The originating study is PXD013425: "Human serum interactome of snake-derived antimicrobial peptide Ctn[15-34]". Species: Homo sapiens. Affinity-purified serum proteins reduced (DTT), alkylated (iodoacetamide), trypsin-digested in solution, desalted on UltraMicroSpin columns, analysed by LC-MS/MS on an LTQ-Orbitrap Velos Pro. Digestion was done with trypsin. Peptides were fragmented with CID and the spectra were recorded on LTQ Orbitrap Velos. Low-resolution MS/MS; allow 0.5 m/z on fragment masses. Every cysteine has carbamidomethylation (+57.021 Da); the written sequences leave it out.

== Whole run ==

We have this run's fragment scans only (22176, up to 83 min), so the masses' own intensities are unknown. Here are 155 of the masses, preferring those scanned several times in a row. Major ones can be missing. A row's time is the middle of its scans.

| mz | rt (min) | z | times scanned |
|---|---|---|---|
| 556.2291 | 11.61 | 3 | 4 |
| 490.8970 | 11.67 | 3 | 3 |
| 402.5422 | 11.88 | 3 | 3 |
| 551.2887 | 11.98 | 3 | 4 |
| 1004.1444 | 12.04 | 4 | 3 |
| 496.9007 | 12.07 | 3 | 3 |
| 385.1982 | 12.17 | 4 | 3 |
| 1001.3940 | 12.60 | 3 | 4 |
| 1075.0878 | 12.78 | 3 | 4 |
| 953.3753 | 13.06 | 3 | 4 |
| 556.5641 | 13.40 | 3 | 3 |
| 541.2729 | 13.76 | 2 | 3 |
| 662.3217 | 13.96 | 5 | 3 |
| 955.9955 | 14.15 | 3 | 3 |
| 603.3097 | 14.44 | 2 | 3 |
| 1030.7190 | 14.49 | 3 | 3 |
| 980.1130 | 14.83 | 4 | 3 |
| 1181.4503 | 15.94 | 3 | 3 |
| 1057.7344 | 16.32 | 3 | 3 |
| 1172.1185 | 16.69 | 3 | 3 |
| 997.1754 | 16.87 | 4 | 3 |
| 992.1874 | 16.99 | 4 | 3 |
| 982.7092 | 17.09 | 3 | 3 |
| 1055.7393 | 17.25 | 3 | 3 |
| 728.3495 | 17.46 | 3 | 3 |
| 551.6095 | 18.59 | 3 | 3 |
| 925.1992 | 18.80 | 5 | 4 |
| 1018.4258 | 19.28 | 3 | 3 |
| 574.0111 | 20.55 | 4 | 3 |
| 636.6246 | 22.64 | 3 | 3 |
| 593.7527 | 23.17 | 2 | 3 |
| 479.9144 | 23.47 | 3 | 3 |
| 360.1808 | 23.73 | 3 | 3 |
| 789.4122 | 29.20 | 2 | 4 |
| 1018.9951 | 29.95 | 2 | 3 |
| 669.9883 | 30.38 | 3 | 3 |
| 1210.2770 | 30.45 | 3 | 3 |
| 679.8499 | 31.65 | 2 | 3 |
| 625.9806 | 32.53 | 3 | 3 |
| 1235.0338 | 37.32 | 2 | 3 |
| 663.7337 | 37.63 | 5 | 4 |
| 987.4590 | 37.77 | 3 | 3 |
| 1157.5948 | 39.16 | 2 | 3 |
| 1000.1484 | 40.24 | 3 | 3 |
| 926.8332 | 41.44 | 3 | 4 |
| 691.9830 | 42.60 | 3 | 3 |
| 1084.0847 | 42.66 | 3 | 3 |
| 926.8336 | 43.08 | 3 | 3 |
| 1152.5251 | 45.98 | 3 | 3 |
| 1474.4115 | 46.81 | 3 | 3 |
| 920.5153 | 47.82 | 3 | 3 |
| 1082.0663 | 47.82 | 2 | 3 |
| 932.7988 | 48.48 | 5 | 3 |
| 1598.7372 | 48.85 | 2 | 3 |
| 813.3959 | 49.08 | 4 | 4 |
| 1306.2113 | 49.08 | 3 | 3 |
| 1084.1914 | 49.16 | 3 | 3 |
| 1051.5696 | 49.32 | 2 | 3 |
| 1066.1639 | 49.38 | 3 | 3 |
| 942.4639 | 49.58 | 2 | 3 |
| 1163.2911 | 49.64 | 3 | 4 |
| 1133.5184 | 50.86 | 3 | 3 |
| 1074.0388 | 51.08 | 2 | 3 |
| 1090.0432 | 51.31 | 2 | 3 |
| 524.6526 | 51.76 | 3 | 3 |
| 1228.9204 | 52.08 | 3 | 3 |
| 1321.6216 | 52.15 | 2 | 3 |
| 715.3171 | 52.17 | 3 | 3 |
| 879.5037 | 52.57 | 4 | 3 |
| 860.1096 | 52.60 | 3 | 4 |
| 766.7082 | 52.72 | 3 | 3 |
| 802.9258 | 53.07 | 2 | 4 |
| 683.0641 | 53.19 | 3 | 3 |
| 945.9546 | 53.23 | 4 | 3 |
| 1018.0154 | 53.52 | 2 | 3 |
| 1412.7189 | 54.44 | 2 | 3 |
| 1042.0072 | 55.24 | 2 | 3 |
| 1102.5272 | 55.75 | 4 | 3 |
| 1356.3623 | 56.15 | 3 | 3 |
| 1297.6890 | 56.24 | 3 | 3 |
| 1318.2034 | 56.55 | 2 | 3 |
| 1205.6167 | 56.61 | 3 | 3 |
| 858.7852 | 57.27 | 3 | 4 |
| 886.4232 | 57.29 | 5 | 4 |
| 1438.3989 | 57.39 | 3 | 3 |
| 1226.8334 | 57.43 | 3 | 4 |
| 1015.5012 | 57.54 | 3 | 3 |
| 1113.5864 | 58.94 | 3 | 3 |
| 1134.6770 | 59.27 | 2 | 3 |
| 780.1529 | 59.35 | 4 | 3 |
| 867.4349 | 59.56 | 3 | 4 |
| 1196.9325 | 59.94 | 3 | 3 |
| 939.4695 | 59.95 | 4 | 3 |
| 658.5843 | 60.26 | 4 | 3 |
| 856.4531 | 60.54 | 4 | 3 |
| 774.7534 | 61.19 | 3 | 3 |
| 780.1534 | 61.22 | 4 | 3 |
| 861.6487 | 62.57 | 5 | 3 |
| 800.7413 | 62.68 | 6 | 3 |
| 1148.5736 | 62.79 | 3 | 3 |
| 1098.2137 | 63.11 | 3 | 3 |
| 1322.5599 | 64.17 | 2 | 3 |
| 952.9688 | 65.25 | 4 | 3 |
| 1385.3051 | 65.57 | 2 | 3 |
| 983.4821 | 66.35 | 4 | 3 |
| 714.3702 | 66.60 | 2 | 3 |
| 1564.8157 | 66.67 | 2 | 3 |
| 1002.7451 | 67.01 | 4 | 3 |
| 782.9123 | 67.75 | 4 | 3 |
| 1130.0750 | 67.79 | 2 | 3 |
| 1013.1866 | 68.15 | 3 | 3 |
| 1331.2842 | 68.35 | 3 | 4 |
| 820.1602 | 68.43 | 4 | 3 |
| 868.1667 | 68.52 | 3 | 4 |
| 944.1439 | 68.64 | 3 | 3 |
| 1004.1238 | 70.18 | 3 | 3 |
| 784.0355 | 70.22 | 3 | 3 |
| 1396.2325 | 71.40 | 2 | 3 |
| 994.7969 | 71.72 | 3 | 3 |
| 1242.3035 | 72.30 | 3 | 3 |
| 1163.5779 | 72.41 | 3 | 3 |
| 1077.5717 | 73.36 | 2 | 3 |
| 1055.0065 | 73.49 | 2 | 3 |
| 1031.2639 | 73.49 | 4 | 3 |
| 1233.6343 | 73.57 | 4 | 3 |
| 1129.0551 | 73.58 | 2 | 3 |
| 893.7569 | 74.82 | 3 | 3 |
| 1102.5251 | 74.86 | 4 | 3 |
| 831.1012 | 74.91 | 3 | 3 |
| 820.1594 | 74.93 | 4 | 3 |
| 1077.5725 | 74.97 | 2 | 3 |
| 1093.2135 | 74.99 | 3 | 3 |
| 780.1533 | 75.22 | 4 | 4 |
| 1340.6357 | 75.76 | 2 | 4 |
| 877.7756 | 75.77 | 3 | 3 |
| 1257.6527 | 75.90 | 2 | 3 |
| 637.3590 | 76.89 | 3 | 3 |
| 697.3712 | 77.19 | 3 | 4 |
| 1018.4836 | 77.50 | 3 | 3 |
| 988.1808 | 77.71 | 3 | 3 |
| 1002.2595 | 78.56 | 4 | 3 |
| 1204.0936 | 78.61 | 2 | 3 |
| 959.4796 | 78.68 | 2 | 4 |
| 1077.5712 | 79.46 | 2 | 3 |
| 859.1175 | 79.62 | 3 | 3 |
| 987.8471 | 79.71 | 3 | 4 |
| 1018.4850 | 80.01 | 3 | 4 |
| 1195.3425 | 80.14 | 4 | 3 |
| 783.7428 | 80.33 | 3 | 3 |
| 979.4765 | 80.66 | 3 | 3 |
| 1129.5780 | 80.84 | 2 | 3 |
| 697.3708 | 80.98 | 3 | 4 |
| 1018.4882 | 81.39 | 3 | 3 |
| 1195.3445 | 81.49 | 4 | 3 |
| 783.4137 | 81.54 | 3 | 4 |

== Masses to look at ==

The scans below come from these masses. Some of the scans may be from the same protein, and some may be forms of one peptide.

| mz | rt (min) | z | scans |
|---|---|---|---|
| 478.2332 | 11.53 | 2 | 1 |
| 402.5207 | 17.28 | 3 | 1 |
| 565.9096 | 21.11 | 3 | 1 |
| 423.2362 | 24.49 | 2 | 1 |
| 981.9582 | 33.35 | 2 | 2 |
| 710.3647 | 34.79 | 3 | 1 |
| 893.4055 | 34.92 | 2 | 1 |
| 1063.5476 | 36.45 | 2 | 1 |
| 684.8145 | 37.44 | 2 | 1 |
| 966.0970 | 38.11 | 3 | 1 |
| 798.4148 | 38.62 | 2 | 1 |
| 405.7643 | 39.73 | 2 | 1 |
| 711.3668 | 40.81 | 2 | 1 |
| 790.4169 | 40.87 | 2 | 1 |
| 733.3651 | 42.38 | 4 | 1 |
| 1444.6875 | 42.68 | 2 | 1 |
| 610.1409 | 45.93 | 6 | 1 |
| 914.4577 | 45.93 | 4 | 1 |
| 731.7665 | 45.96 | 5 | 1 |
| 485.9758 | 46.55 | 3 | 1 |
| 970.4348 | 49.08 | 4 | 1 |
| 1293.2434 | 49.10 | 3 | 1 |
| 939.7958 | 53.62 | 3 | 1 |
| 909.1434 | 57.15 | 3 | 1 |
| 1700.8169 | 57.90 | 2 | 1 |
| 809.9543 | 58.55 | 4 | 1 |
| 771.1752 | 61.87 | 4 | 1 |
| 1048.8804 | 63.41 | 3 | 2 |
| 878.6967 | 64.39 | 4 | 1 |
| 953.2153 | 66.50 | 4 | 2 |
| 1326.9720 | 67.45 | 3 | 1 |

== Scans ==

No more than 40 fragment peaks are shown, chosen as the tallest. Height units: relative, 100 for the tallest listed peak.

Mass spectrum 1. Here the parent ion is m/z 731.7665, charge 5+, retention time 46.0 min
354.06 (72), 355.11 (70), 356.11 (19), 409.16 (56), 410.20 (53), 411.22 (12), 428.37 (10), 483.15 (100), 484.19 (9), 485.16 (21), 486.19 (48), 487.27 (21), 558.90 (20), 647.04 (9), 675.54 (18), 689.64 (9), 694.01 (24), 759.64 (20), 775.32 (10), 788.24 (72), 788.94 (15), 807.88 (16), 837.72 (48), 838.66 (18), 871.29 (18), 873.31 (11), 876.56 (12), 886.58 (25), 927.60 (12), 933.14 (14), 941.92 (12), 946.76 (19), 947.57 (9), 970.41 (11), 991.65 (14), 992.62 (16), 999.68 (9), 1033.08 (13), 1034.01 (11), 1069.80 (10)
Annotation: y16++ = 837.72, b5 = 558.90, b9 = 933.14, b18++ = 941.92, b21++ = 1069.80
Candidates:
1. LGWAMTSADLNQDGHGDLVVGAPGYSRPGHIHIGR (high)

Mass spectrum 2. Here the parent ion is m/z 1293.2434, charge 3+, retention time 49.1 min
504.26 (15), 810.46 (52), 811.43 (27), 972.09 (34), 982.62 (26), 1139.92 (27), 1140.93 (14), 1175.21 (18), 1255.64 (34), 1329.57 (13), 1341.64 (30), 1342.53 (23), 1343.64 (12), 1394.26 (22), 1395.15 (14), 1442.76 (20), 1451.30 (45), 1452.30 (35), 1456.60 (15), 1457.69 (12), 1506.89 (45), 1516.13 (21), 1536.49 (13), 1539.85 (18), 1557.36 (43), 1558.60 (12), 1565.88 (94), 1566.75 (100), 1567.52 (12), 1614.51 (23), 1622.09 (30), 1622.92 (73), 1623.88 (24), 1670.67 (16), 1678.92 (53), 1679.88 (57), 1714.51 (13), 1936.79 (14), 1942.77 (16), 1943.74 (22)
Annotation: y8 = 810.46, y10 = 982.62, y13 = 1341.64, y14 = 1456.60, y18 = 1942.77, y18++ = 972.09, y21++ = 1139.92, y22++ = 1175.21, y25++ = 1394.26, y26++ = 1451.30, y28++ = 1565.88, y29++ = 1622.09, y30++ = 1678.92, b5-H2O = 504.26, y8 isotope = 811.43, y13 isotope = 1342.53, y14 isotope = 1457.69, y18 isotope = 1943.74
Candidates:
1. LSSSFIITQNMFCAGYDTKQEDACQGDSGGPHVTR (high)

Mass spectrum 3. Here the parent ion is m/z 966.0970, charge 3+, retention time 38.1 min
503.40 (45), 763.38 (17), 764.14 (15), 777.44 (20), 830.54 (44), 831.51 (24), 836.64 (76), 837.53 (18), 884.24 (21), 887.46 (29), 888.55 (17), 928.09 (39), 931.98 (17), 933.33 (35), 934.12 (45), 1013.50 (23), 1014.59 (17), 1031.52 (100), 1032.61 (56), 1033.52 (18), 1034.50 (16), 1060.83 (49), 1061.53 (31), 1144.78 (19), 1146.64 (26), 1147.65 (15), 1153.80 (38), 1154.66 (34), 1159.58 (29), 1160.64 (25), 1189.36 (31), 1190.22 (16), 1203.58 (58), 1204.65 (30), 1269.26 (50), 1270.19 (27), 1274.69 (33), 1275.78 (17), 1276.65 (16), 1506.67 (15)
Annotation: y4 = 503.40, y7 = 830.54, y10 = 1031.52, y11 = 1146.64, y12 = 1203.58, y13 = 1274.69, y19++ = 931.98, y21++ = 1060.83, y23++ = 1153.80, y24++ = 1189.36, y25++ = 1269.26, y26+++ = 884.24, y27+++ = 928.09, b7 = 777.44, b18++ = 933.33, y10-H2O = 1013.50, y23-H2O++ = 1144.78, y8 or b8-H2O = 887.46, y7 isotope = 831.51, y10 isotope = 1032.61, y11 isotope = 1147.65, y12 isotope = 1204.65, y13 isotope = 1275.78
Candidates:
1. DMICAGEKEGGKDACAGDSGGPMVTLNR (very high)

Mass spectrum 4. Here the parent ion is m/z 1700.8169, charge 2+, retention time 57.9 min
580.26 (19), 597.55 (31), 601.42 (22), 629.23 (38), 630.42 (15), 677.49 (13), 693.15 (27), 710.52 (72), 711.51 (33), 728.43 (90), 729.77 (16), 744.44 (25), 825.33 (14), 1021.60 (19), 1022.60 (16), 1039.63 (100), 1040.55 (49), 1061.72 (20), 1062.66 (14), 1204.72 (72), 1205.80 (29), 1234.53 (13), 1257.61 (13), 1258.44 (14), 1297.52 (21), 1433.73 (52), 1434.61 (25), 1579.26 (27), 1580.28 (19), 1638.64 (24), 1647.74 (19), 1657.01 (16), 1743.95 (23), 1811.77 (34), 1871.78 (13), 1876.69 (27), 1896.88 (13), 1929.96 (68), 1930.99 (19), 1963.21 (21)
Annotation: y5 = 728.43, y9 = 1204.72, y12 = 1433.73, y14 = 1743.95, y5-H2O = 710.52, y5-H2O isotope = 711.51, y9 isotope = 1205.80, y12 isotope = 1434.61
Candidates:
1. IEGSDKVPVDPATYGQFYGGDSYIILYNYR (high)

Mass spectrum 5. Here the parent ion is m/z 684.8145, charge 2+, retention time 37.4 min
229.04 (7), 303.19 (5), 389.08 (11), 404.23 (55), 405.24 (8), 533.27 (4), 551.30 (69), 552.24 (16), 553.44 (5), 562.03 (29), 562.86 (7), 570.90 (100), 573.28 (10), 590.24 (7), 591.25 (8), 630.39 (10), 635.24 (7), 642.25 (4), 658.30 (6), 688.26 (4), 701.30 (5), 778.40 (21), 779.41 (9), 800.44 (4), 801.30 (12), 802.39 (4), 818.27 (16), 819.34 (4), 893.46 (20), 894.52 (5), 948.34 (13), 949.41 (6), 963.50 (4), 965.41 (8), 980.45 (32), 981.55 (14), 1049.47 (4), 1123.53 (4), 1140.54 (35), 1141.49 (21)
Annotation: y2 = 303.19, y3 = 404.23, y4 = 551.30, y6 = 778.40, y7 = 893.46, y8 = 980.45, y9 = 1140.54, y9++ = 570.90, y10++ = 635.24, b2 = 229.04, b3 = 389.08, b5 = 591.25, b7 = 818.27, b8 = 965.41, y4-H2O = 533.27, y8-NH3 = 963.50, y9-NH3 = 1123.53, y9-H2O++ = 562.03, b5-H2O = 573.28, b6-NH3 = 688.26, b7-H2O = 800.44, b7-NH3 = 801.30, b8-NH3 = 948.34, b9-NH3 = 1049.47, y3 isotope = 405.24, y4 isotope = 552.24, y6 isotope = 779.41, b7-NH3 isotope = 802.39, b7 isotope = 819.34, y7 isotope = 894.52, b8-NH3 isotope = 949.41, y8 isotope = 981.55, y9 isotope = 1141.49
Candidates:
1. VECSDNLFTQR (very high)

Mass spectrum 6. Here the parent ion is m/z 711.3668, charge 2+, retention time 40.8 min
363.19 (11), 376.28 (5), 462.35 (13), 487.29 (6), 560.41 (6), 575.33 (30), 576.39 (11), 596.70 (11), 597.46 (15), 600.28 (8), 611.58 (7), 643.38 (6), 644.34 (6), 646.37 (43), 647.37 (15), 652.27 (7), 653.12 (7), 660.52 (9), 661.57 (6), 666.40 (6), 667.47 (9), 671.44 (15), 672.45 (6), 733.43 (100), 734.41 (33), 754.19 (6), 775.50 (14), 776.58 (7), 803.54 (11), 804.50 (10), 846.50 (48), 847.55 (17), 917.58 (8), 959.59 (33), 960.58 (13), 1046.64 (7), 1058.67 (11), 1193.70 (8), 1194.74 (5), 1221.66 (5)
Annotation: y6 = 646.37, y7 = 733.43, y8 = 846.50, y9 = 959.59, y10 = 1058.67, y11 = 1221.66, y11++ = 611.58, b5 = 576.39, b6-H2O = 671.44, y6 isotope = 647.37, y7 isotope = 734.41, y8 isotope = 847.55, y9 isotope = 960.58
Candidates:
1. AQ(deam)YVLISPEASSR (high)

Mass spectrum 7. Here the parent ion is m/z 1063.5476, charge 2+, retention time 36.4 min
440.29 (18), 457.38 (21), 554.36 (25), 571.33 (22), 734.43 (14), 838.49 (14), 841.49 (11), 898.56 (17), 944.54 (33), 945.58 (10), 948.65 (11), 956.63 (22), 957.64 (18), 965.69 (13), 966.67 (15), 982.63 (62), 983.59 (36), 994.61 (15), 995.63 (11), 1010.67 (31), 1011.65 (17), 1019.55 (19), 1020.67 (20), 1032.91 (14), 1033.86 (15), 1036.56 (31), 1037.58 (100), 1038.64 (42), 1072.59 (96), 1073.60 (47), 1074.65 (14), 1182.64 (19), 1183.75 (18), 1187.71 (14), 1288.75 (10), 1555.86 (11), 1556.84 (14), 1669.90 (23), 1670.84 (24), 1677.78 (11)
Annotation: none
Candidates: no reliable match

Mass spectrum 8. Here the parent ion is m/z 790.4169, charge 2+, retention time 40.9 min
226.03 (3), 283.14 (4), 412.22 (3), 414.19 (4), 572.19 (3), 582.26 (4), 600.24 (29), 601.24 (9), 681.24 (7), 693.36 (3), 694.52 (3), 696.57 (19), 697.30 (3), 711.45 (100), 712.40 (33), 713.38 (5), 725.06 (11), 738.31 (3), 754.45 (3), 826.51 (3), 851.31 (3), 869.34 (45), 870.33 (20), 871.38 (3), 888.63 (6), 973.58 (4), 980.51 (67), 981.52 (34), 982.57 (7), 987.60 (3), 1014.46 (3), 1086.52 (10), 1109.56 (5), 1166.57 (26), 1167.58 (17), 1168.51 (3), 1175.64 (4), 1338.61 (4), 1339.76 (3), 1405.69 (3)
Annotation: y6 = 711.45, y7 = 826.51, y9 = 980.51, y10 = 1109.56, y11 = 1166.57, y13++ = 696.57, y14++ = 725.06, b4 = 414.19, b6 = 600.24, b7 = 697.30, b8 = 754.45, b9 = 869.34, b14 = 1405.69, y6-H2O = 693.36, b6-H2O = 582.26, b9-H2O = 851.31, a6 = 572.19, b6 isotope = 601.24, y6 isotope = 712.40, b9 isotope = 870.33, y9 isotope = 981.52, y11 isotope = 1167.58
Candidates:
1. MGPKGEPGDPVNLLR (very high)

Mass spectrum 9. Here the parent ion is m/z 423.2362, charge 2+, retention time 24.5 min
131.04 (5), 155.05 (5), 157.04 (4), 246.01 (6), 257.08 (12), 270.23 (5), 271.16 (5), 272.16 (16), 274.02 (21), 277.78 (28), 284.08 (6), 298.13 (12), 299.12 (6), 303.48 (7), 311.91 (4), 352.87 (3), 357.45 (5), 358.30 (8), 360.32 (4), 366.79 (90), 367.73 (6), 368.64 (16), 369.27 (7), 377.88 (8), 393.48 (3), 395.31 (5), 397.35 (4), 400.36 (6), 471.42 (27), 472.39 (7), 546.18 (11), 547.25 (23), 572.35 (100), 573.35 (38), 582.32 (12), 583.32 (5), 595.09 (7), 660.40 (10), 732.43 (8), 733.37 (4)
Annotation: y2 = 272.16, y3 = 400.36, y4 = 471.42, y5 = 572.35, y6 = 732.43, y6++ = 366.79, b2 = 274.02, y1-H2O = 157.04, y5-H2O++ = 277.78, b2-NH3 = 257.08, a2 = 246.01, y4 isotope = 472.39, y5 isotope = 573.35, y6 isotope = 733.37
Candidates:
1. ICTAKPR (very high)

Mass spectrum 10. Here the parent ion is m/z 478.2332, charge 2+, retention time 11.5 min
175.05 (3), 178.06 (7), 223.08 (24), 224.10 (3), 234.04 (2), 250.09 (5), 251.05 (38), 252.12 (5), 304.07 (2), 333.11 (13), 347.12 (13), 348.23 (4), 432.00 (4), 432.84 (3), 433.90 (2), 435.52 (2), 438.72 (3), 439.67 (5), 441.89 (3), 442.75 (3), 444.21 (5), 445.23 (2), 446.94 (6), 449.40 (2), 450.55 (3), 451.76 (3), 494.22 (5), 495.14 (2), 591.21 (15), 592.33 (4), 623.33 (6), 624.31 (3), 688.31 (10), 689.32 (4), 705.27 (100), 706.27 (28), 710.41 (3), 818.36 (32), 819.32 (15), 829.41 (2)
Annotation: y1 = 175.05, y3 = 333.11, y5 = 591.21, y6 = 705.27, y7 = 818.36, b2 = 251.05, b4 = 494.22, b5 = 623.33, y4-H2O = 444.21, y6-NH3 = 688.31, b3-H2O = 347.12, a2 = 223.08, b4 isotope = 495.14, y5 isotope = 592.33, b5 isotope = 624.31, y6-NH3 isotope = 689.32, y6 isotope = 706.27, y7 isotope = 819.32
Candidates:
1. HLNEEGTR (very high)

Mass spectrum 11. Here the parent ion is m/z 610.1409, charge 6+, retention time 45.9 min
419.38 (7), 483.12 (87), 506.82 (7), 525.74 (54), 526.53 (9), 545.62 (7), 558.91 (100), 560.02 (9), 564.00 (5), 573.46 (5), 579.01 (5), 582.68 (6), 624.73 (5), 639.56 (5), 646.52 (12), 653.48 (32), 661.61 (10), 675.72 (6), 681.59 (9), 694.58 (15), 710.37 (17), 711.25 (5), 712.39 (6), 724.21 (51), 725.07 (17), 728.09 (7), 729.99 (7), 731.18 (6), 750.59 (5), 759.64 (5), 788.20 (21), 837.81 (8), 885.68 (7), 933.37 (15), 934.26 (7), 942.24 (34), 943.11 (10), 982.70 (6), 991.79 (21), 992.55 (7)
Annotation: y13++ = 724.21, y15++ = 788.20, b9 = 933.37, b17++ = 885.68, b18++ = 942.24, b19++ = 991.79, b9 isotope = 934.26
Candidates:
1. LGWAMTSADLNQDGHGDLVVGAPGYSRPGHIHIGR isolated at M+1 (moderate)
2. LGWAMTSADLN(deam)QDGHGDLVVGAPGYSRPGHIHIGR (very low)
A deamidated peptide is hard to tell from a heavier isotope of the unmodified one.

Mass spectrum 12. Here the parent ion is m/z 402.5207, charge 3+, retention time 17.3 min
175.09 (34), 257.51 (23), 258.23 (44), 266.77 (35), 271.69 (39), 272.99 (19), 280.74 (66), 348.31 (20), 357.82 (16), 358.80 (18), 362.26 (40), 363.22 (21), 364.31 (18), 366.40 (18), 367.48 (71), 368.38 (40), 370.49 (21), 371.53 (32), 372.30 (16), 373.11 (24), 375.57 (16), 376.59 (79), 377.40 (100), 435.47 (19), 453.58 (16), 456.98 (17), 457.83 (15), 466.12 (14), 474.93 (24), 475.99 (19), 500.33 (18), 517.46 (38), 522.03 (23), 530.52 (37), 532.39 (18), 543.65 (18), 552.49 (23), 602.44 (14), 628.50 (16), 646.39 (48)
Annotation: none
Candidates: no peptide assigned

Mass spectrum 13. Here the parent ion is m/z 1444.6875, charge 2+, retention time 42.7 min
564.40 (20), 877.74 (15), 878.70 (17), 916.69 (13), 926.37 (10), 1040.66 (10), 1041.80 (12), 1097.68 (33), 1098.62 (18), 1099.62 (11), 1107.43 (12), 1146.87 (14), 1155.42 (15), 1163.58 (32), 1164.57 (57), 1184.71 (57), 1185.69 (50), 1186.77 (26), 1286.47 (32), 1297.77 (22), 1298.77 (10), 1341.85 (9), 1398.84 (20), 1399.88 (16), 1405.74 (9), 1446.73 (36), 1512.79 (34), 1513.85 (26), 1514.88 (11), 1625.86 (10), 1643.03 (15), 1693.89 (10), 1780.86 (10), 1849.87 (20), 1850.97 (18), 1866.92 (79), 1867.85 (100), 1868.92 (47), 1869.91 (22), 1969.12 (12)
Annotation: y4 = 564.40, y7 = 877.74, y8 = 1040.66, y9 = 1097.68, y10 = 1184.71, y11 = 1297.77, y12 = 1398.84, y13 = 1512.79, y16 = 1866.92, y21++ = 1163.58, y24++ = 1286.47, y25-H2O++ = 1341.85, y9 isotope = 1098.62, y10 isotope = 1185.69, y11 isotope = 1298.77, y12 isotope = 1399.88, y13 isotope = 1513.85, y16 isotope = 1867.85
Candidates:
1. TSESGTPSSSTPQENTISGYSLLTCKR (high)

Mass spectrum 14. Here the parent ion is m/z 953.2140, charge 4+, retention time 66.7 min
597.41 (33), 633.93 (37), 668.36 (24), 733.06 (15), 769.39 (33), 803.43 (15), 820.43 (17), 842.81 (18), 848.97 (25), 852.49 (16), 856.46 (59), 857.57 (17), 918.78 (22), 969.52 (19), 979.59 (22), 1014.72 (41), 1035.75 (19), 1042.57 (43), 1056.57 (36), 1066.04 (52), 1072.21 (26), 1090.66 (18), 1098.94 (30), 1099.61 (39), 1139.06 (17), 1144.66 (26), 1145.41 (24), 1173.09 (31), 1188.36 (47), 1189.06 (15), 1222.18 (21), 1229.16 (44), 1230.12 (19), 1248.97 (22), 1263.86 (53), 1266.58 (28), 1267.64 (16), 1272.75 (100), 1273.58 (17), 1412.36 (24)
Annotation: y5 = 597.41, y6 = 668.36, y7 = 769.39, y8 = 856.46, y9 = 969.52, y10 = 1056.57, y12 = 1266.58, y12++ = 633.93, b18++ = 1042.57, b19++ = 1098.94, b19+++ = 733.06, b21++ = 1229.16, b22++ = 1272.75, b22+++ = 848.97, b27+++ = 1014.72, b29+++ = 1072.21, b31+++ = 1144.66, b32+++ = 1188.36, b25-H2O++ = 1412.36, y8 isotope = 857.57
Candidates:
1. FATTFYQHLADSKNDNDN(deam)IFLSPLSISTAFAMTK (very low)
2. FATTFYQHLADSKNDN(deam)DNIFLSPLSISTAFAMTK (very low)
3. FATTFYQHLADSKN(deam)DNDNIFLSPLSISTAFAMTK (very low)
4. FATTFYQ(deam)HLADSKNDNDNIFLSPLSISTAFAMTK (very low)
The site of the modification is ambiguous.

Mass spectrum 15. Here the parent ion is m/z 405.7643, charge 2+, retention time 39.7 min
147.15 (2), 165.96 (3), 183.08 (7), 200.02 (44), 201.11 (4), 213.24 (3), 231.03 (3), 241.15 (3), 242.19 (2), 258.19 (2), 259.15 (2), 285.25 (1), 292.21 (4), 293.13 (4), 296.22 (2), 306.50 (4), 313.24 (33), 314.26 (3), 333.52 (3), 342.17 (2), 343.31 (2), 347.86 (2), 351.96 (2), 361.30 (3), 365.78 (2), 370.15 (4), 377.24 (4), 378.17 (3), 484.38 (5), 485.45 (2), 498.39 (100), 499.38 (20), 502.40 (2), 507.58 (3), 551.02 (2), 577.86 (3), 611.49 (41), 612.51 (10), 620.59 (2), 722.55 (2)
Annotation: y4 = 498.39, y5 = 611.49, b2 = 200.02, b3 = 313.24, b2-NH3 = 183.08, y4 isotope = 499.38, y5 isotope = 612.51
Candidates:
1. KAITHLK (low)
2. AQIPILR (very low)
Different peptides fit this precursor.

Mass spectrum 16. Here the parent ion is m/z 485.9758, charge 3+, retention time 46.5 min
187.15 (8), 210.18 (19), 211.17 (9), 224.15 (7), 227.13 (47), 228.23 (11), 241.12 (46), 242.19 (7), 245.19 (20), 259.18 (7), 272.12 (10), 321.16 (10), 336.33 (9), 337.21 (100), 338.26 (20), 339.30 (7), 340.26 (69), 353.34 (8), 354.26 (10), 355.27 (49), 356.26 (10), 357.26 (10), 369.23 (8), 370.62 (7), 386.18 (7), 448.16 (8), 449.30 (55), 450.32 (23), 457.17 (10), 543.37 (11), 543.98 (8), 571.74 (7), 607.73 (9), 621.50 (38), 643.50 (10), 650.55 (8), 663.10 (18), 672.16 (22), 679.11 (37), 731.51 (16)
Annotation: none
Candidates: unidentified

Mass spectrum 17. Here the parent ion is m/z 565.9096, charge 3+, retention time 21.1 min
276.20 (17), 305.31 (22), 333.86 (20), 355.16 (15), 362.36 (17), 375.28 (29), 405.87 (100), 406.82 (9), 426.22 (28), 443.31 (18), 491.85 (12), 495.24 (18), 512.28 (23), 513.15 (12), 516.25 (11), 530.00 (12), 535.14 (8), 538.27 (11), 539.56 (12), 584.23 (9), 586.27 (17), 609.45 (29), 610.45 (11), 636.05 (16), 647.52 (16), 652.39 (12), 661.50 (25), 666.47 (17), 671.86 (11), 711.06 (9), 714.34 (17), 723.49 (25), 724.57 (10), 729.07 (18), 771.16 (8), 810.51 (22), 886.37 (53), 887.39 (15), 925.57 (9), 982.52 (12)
Annotation: y2 = 276.20, y3 = 375.28, y4 = 512.28, y5 = 609.45, y5++ = 305.31, y6 = 666.47, y6++ = 333.86, y7 = 723.49, y7++ = 362.36, y8 = 810.51, y8++ = 405.87, y9 = 925.57, y10 = 982.52, y10++ = 491.85, y12++ = 636.05, y14++ = 729.07, b3 = 355.16, b4 = 426.22, b5 = 586.27, b6 = 714.34, b7 = 771.16, b8 = 886.37, b13++ = 661.50, b14++ = 711.06, b13-H2O++ = 652.39, y5 isotope = 610.45, y7 isotope = 724.57, b8 isotope = 887.39
Candidates:
1. QE(-h2o)DACQGDSGGPHVTR (moderate)
2. QED(-h2o)ACQGDSGGPHVTR (very low)
The site of the modification is ambiguous.

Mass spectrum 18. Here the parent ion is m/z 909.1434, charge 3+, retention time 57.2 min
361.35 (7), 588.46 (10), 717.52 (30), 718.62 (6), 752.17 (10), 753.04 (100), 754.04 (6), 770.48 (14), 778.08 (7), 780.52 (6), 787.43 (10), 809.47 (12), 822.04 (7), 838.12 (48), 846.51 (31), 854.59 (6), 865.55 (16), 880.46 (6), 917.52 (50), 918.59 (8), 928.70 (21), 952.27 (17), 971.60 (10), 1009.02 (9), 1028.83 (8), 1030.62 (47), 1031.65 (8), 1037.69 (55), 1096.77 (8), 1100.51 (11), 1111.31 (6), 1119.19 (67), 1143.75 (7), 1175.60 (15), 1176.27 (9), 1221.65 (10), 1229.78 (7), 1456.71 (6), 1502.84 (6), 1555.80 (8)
Annotation: y9 = 1096.77, y13++ = 753.04, y14++ = 809.47, y15++ = 838.12, y17++ = 952.27, y18++ = 1009.02, y19++ = 1037.69, y20++ = 1119.19, y21++ = 1175.60, y22+++ = 822.04, b11 = 1221.65
Candidates:
1. VYLIYGNDLGLPPVDLDLDKEAHR (high)

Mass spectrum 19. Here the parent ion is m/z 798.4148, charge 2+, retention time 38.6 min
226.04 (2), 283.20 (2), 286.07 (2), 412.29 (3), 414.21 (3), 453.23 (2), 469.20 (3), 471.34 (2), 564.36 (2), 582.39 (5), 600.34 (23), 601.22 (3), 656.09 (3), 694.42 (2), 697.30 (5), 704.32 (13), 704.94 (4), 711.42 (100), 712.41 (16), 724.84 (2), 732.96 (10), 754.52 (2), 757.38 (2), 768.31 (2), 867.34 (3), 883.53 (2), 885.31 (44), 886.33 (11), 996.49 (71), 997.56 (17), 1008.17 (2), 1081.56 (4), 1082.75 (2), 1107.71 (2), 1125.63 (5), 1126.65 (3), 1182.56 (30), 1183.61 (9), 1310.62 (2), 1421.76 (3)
Relative to scan 8, this peptide measures about 16.00 Da heavier. Shared peaks include scan 8's b4, b6 and y6. Moved by the same mass: scan 8's b9 to 885.31, b14 to 1421.76, y9 to 996.49, y10 to 1125.63, y11 to 1182.56.
Annotation: y6 = 711.42, y8 = 883.53, y9 = 996.49, y10 = 1125.63, y11 = 1182.56, y12++ = 656.09, y13++ = 704.32, y14++ = 732.96, b3 = 286.07, b4 = 414.21, b6 = 600.34, b9 = 885.31, b11 = 1081.56, b14 = 1421.76, y6-NH3 = 694.42, b5-H2O = 453.23, b6-H2O = 582.39, b9-H2O = 867.34, b6 isotope = 601.22, y6 isotope = 712.41, b9 isotope = 886.33, y9 isotope = 997.56, b11 isotope = 1082.75, y10 isotope = 1126.65, y11 isotope = 1183.61
Candidates:
1. MGPKGEP(ox)GDPVNLLR (very high)

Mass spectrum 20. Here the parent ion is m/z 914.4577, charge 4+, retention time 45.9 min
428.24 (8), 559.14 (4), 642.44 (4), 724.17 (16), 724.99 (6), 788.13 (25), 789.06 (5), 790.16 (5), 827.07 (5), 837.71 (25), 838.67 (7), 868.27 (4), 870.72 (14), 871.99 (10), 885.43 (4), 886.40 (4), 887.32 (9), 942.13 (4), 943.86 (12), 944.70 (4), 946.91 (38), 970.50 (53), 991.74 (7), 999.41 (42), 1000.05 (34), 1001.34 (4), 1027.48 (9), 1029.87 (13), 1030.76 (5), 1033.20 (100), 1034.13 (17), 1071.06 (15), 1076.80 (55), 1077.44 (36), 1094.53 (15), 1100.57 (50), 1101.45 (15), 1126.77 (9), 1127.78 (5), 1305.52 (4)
The same neutral mass as scan 1, in a different charge state and at about the same time. Recurring here: that scan's b5, b18++ and y16++.
Annotation: y13++ = 724.17, y15++ = 788.13, y16++ = 837.71, y17++ = 887.32, y18++ = 943.86, y19++ = 1001.34, y20++ = 1029.87, y22++ = 1126.77, y25++ = 1305.52, y25+++ = 870.72, y27+++ = 946.91, y28+++ = 970.50, y29+++ = 999.41, y30+++ = 1033.20, y31+++ = 1076.80, y32+++ = 1100.57, b4 = 428.24, b5 = 559.14, b17++ = 885.43, b18++ = 942.13, b19++ = 991.74, b6-H2O = 642.44
Candidates:
1. LGWAMTSADLNQDGHGDLVVGAPGYSRPGHIHIGR (very high)

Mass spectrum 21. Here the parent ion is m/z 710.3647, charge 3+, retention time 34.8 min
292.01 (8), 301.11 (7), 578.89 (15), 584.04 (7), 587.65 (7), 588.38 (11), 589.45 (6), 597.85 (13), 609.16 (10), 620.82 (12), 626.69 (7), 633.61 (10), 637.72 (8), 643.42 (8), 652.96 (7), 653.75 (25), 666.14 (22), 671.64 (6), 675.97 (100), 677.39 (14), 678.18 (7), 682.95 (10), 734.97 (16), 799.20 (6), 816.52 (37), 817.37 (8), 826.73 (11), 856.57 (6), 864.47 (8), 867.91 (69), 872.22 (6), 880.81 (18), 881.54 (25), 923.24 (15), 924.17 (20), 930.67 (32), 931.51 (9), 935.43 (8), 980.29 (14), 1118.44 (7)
Annotation: y5 = 588.38, y7 = 864.47, y8 = 935.43, y11++ = 609.16, y12++ = 666.14, y13++ = 734.97, y14++ = 816.52, y15++ = 880.81, y15+++ = 587.65, y16++ = 930.67, y16+++ = 620.82, y17++ = 980.29, y17+++ = 653.75, y18+++ = 677.39, b11++ = 597.85, b12++ = 633.61, b16++ = 856.57, b6-H2O = 643.42
Candidates:
1. VAVVEYHDGSHAYIGLKDR (very high)

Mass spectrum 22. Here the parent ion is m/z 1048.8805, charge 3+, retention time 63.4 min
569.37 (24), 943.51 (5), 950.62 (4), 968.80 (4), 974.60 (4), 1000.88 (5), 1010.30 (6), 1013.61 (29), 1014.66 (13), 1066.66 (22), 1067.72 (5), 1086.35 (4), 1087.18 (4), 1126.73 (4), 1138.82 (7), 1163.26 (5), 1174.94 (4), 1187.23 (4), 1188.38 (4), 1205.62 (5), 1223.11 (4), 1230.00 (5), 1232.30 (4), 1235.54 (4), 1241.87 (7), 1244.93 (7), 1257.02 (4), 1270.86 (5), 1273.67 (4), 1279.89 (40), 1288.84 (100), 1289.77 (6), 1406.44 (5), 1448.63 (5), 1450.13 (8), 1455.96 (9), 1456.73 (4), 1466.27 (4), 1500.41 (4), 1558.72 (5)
Annotation: none
Candidates: unassigned

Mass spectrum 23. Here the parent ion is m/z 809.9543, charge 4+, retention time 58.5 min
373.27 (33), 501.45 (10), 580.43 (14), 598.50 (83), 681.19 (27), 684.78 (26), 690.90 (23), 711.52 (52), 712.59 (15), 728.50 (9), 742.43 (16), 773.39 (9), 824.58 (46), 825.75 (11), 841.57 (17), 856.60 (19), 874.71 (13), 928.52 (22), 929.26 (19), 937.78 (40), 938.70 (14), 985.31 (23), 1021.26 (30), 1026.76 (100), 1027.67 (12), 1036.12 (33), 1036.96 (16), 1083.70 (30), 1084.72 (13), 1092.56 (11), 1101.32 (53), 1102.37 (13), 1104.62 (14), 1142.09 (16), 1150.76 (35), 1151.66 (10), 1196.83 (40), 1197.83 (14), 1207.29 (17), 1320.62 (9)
Annotation: y3 = 373.27, y4 = 501.45, y5 = 598.50, y6 = 711.52, y7 = 824.58, y8 = 937.78, y18++ = 1021.26, y18+++ = 681.19, b7 = 742.43, b8 = 841.57, b10 = 1083.70, b11 = 1196.83, b17++ = 928.52, b18++ = 985.31, b20++ = 1101.32, b21++ = 1150.76, b22++ = 1207.29, b24++ = 1320.62, y5-H2O = 580.43, b19-H2O++ = 1026.76, y6 isotope = 712.59, y7 isotope = 825.75, y8 isotope = 938.70, b10 isotope = 1084.72, b11 isotope = 1197.83
Candidates:
1. RVAEGTQVLELPFKGDDITMVLILPKPEK (very high)

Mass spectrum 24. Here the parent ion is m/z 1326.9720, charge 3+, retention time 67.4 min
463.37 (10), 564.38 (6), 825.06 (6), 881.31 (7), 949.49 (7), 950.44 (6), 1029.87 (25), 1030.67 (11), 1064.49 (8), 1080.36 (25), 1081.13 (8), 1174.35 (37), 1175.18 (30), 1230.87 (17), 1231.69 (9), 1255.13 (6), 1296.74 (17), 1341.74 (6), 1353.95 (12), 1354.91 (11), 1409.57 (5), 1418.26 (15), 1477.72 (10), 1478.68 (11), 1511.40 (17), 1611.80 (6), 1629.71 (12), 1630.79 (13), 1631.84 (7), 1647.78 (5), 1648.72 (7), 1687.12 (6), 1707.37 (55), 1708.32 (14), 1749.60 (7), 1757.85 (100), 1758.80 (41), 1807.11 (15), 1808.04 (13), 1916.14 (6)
Annotation: y10 = 1064.49, y16 = 1807.11, y30++ = 1648.72, y32++ = 1749.60, b20++ = 1029.87, b5-H2O = 463.37, b6-H2O = 564.38, y16 isotope = 1808.04
Candidates:
1. NAHSATTWSGQYVGGAEARIN(deam)TQWLLTSGTTEANAWK (very low)
2. NAHSATTWSGQYVGGAEARINTQWLLTSGTTEANAWK isolated at M+1 (very low)
3. NAHSATTWSGQYVGGAEARINTQ(deam)WLLTSGTTEANAWK (very low)
4. NAHSATTWSGQYVGGAEARINTQWLLTSGTTEAN(deam)AWK (very low)

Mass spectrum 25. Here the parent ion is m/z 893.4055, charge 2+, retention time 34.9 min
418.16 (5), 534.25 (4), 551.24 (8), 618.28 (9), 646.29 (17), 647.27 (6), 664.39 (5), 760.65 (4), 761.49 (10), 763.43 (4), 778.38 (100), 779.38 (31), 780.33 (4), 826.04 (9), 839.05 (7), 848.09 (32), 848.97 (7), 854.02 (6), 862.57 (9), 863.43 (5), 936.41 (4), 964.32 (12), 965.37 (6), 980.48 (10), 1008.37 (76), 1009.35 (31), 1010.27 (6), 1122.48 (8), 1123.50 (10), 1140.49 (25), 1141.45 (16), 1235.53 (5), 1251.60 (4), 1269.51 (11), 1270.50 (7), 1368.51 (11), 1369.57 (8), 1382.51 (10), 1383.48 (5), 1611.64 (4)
Compared with scan 5, the neutral mass is about 417.18 Da heavier. The peaks in common include that scan's y4, y6, y8 and y9. Shifted by that mass: that scan's b2 to 646.29 (b5 here), b5 to 1008.37 (b8 here), b7 to 1235.53 (b10 here), b8 to 1382.51 (b11 here).
Annotation: y4 = 551.24, y5 = 664.39, y6 = 778.38, y8 = 980.48, y9 = 1140.49, y10 = 1269.51, y11 = 1368.51, b3 = 418.16, b5 = 646.29, b8 = 1008.37, b10 = 1235.53, b11 = 1382.51, b13 = 1611.64, y4-NH3 = 534.25, y6-NH3 = 761.49, y9-NH3 = 1123.50, y10-H2O = 1251.60, a5 = 618.28, y6 isotope = 779.38, b8 isotope = 1009.35, y9 isotope = 1141.45, y10 isotope = 1270.50, y11 isotope = 1369.57, b11 isotope = 1383.48
Candidates:
1. TCRVECSDNLFTQR (very high)

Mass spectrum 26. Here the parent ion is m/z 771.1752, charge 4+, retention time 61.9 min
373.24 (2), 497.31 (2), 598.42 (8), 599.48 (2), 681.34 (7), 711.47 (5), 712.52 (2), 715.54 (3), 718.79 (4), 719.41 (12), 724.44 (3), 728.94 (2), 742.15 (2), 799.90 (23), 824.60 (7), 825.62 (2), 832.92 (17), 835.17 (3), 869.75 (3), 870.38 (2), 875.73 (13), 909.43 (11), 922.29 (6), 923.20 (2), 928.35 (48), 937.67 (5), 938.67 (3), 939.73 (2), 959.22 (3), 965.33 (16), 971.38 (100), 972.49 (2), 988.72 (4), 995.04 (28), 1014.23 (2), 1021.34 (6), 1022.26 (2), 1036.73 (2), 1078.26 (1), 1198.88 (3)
Annotation: y3 = 373.24, y5 = 598.42, y6 = 711.47, y7 = 824.60, y8 = 937.67, y9 = 1036.73, y15++ = 835.17, y18++ = 1021.34, y21++ = 1198.88, y21+++ = 799.90, y22+++ = 832.92, y23+++ = 875.73, y24+++ = 909.43, y25+++ = 928.35, y26+++ = 971.38, y27+++ = 995.04, y26-H2O+++ = 965.33, y5 isotope = 599.48, y6 isotope = 712.52, y7 isotope = 825.62, y8 isotope = 938.67
Candidates:
1. VAEGTQ(deam)VLELPFKGDDITMVLILPKPEK (low)
2. VAEGTQVLELPFKGDDITMVLILPKPEK isolated at M+1 (very low)
A deamidated peptide is hard to tell from a heavier isotope of the unmodified one.

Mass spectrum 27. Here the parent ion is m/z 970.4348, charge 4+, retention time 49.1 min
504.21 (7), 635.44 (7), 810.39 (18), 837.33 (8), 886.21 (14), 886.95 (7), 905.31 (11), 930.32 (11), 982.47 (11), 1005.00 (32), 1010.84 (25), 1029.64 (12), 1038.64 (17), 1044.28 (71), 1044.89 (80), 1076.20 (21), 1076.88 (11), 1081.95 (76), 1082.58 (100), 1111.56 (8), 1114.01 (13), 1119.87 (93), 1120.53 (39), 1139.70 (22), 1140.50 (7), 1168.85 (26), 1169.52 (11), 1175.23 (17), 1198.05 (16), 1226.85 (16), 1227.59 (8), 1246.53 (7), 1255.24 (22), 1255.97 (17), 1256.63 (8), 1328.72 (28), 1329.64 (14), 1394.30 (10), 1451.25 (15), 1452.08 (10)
Annotation: y8 = 810.39, y10 = 982.47, y19++ = 1029.64, y21++ = 1139.70, y22++ = 1175.23, y23++ = 1255.24, y23+++ = 837.33, y24++ = 1328.72, y24+++ = 886.21, y25++ = 1394.30, y26++ = 1451.25, y28+++ = 1044.28, y29+++ = 1081.95, y30+++ = 1119.87, y33+++ = 1226.85, b6 = 635.44, b5-H2O = 504.21, y31+++ or b32+++ = 1168.85
Candidates:
1. LSSSFIITQNMFCAGYDTKQEDACQGDSGGPHVTR isolated at M+1 (low)
2. LSSSFIITQN(deam)MFCAGYDTKQEDACQGDSGGPHVTR (very low)
3. LSSSFIITQ(deam)NMFCAGYDTKQEDACQGDSGGPHVTR (very low)

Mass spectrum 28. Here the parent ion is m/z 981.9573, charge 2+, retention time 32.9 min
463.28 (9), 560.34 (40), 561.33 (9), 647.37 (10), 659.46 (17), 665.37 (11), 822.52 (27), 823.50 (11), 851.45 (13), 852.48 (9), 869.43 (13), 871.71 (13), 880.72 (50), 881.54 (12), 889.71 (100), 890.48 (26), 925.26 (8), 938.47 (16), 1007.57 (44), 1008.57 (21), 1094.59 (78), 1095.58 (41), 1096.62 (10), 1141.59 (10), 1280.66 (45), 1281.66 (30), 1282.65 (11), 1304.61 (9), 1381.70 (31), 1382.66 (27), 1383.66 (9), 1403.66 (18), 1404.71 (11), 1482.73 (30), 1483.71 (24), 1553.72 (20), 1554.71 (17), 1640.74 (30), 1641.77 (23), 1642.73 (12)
Annotation: y6 = 560.34, y7 = 659.46, y8 = 822.52, y10 = 1007.57, y11 = 1094.59, y12 = 1280.66, y13 = 1381.70, y14 = 1482.73, y15 = 1553.72, y16 = 1640.74, y17++ = 889.71, y18++ = 925.26, b8 = 869.43, b11 = 1141.59, b12 = 1304.61, b13 = 1403.66, b5-H2O = 463.28, b7-H2O = 665.37, b8-H2O = 851.45, b9-H2O = 938.47, y6 isotope = 561.33, y8 isotope = 823.50, y10 isotope = 1008.57, y11 isotope = 1095.58, y12 isotope = 1281.66, y13 isotope = 1382.66, b13 isotope = 1404.71, y14 isotope = 1483.71, y15 isotope = 1554.71, y16 isotope = 1641.77
Candidates:
1. NAHSATTWSGQYVGGAEAR (very high)

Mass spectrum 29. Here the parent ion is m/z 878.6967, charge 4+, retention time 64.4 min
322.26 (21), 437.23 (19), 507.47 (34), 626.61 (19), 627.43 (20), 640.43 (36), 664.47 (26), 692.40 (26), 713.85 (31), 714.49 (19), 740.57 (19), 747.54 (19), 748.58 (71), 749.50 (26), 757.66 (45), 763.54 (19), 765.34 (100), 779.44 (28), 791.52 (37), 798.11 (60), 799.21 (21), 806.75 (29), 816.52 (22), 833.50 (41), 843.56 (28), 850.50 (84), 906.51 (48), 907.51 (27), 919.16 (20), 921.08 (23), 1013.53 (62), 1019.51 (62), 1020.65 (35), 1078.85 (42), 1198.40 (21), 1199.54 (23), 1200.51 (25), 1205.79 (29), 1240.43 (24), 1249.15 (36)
Annotation: y7 = 779.44, y12++ = 692.40, y25+++ = 919.16, b6++ = 322.26, b14++ = 791.52
Candidates:
1. NLSEAQLRKLISEVDSDGDGEISFQEFLTAAK isolated at M+1 (low)

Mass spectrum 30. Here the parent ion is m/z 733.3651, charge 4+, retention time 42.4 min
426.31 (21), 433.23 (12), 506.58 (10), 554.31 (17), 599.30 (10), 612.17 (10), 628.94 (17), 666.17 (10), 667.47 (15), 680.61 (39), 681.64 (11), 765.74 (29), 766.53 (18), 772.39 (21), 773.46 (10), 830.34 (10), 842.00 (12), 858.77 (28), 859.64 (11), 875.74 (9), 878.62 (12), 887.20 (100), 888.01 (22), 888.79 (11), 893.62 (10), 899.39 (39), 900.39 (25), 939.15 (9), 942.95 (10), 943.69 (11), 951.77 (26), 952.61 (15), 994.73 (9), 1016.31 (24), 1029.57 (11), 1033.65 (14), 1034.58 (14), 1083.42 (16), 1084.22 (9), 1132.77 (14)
Annotation: y3 = 426.31, y4 = 554.31, y5 = 667.47, y6 = 766.53, y8 = 994.73, y11++ = 680.61, y13++ = 765.74, y15++ = 858.77, y16++ = 887.20, y17++ = 951.77, y18++ = 1016.31, b7 = 772.39, b9 = 1029.57, b19++ = 1033.65, b21++ = 1132.77, b7 isotope = 773.46
Candidates:
1. VGDRNTEQEEGGEAVHEVEVVIKHNR (very high)

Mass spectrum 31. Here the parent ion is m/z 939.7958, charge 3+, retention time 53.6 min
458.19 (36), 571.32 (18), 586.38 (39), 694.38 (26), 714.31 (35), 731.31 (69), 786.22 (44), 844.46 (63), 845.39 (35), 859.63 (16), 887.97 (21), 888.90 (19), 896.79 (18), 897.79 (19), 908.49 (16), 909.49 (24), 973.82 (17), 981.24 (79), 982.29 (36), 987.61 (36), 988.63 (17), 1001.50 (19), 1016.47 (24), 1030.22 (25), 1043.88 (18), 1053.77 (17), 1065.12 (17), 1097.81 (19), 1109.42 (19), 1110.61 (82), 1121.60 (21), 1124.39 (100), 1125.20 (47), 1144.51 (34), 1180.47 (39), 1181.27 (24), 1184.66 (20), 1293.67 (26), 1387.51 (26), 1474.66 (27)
Annotation: y4 = 458.19, y5 = 571.32, y6 = 731.31, y7 = 844.46, y9 = 1144.51, y11 = 1387.51, y11++ = 694.38, y12 = 1474.66, y18++ = 1016.47, b6 = 786.22, b8 = 1001.50, b17++ = 987.61, b18++ = 1043.88, b19++ = 1124.39, b20++ = 1180.47, b22++ = 1293.67, y6-NH3 = 714.31, y7 isotope = 845.39
Candidates:
1. NCRELLSQGATLSGWYHLCLPEGR (high)

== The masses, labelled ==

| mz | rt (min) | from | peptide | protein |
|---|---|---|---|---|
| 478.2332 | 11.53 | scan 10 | HLNEEGTR | FBLN1 |
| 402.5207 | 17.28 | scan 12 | unknown | - |
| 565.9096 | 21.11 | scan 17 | QE(-h2o)DACQGDSGGPHVTR (site uncertain) | F10 |
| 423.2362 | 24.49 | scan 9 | ICTAKPR | SERPINC1 |
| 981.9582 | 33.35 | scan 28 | NAHSATTWSGQYVGGAEAR | Streptavidin (P22629) of Streptomyces avidinii, a contaminant |
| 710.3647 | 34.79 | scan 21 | VAVVEYHDGSHAYIGLKDR | VWF |
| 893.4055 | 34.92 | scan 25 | TCRVECSDNLFTQR | MASP1 |
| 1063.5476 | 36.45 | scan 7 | unknown | - |
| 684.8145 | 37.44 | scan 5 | VECSDNLFTQR | MASP1 |
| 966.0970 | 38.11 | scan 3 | DMICAGEKEGGKDACAGDSGGPMVTLNR | MASP1 |
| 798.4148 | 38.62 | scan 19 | MGPKGEP(ox)GDPVNLLR | FCN3 |
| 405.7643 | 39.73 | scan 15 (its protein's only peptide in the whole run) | KAITHLK (uncertain) | ACTL10, if the peptide is right (rests on one peptide) |
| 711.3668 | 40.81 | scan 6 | AQ(deam)YVLISPEASSR | GPLD1 |
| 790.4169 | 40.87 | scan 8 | MGPKGEPGDPVNLLR | FCN3 |
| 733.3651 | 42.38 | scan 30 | VGDRNTEQEEGGEAVHEVEVVIKHNR | F10 |
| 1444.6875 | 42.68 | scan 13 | TSESGTPSSSTPQENTISGYSLLTCKR | KLKB1 |
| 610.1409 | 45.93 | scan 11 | LGWAMTSADLNQDGHGDLVVGAPGYSRPGHIHIGR isolated at M+1 (uncertain) | GPLD1 |
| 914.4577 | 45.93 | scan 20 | LGWAMTSADLNQDGHGDLVVGAPGYSRPGHIHIGR | GPLD1 |
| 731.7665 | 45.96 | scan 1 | LGWAMTSADLNQDGHGDLVVGAPGYSRPGHIHIGR | GPLD1 |
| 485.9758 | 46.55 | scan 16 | unknown | - |
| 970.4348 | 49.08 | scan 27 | LSSSFIITQNMFCAGYDTKQEDACQGDSGGPHVTR isolated at M+1 (uncertain) | F10, if the peptide is right |
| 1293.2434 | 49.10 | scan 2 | LSSSFIITQNMFCAGYDTKQEDACQGDSGGPHVTR | F10 |
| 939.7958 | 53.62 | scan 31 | NCRELLSQGATLSGWYHLCLPEGR | FCN3 |
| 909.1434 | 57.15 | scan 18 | VYLIYGNDLGLPPVDLDLDKEAHR | GPLD1 |
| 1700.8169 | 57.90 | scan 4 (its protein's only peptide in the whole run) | IEGSDKVPVDPATYGQFYGGDSYIILYNYR | GSN of Bos taurus, a contaminant (rests on one peptide) |
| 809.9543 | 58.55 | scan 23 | RVAEGTQVLELPFKGDDITMVLILPKPEK | SERPINC1 |
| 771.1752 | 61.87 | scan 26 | VAEGTQ(deam)VLELPFKGDDITMVLILPKPEK (only a guess) | SERPINC1, if the peptide is right |
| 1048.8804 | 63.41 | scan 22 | unknown | - |
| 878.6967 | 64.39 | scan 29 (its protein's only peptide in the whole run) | NLSEAQLRKLISEVDSDGDGEISFQEFLTAAK isolated at M+1 (uncertain) | CALML5, if the peptide is right (rests on one peptide) |
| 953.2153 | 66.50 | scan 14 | FATTFYQHLADSKNDNDN(deam)IFLSPLSISTAFAMTK (site uncertain) | SERPINC1 |
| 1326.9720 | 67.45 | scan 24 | NAHSATTWSGQYVGGAEARIN(deam)TQWLLTSGTTEANAWK (only a guess) | Streptavidin (P22629) of Streptomyces avidinii, a contaminant, if the peptide is right |

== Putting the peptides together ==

- Scans 1, 6, 11, 18 and 20: 3 peptides of Phosphatidylinositol-glycan-specific phospholipase D (GPLD1, P80108). These scans cover residues 381-439 and 787-799 of its 840 residues.
- Scans 2, 17 and 30: 3 peptides of Coagulation factor X (F10, P00742). These scans cover residues 288-313 and 392-426 of its 488 residues. Scan 27 may belong here too.
- Scans 3, 5 and 25: 3 peptides of Mannan-binding lectin serine protease 1 (MASP1, P48740). These scans cover residues 180-193 and 628-655 of its 699 residues.
- Scans 8, 19 and 31: 2 peptides of Ficolin-3 (FCN3, O75636). These scans cover residues 71-85 and 92-115 of its 299 residues.
- Scans 9, 14 and 23: 3 peptides of Antithrombin-III (SERPINC1, P01008). These scans cover residues 39-45, 90-123 and 294-322 of its 464 residues. Scan 26 may belong here too.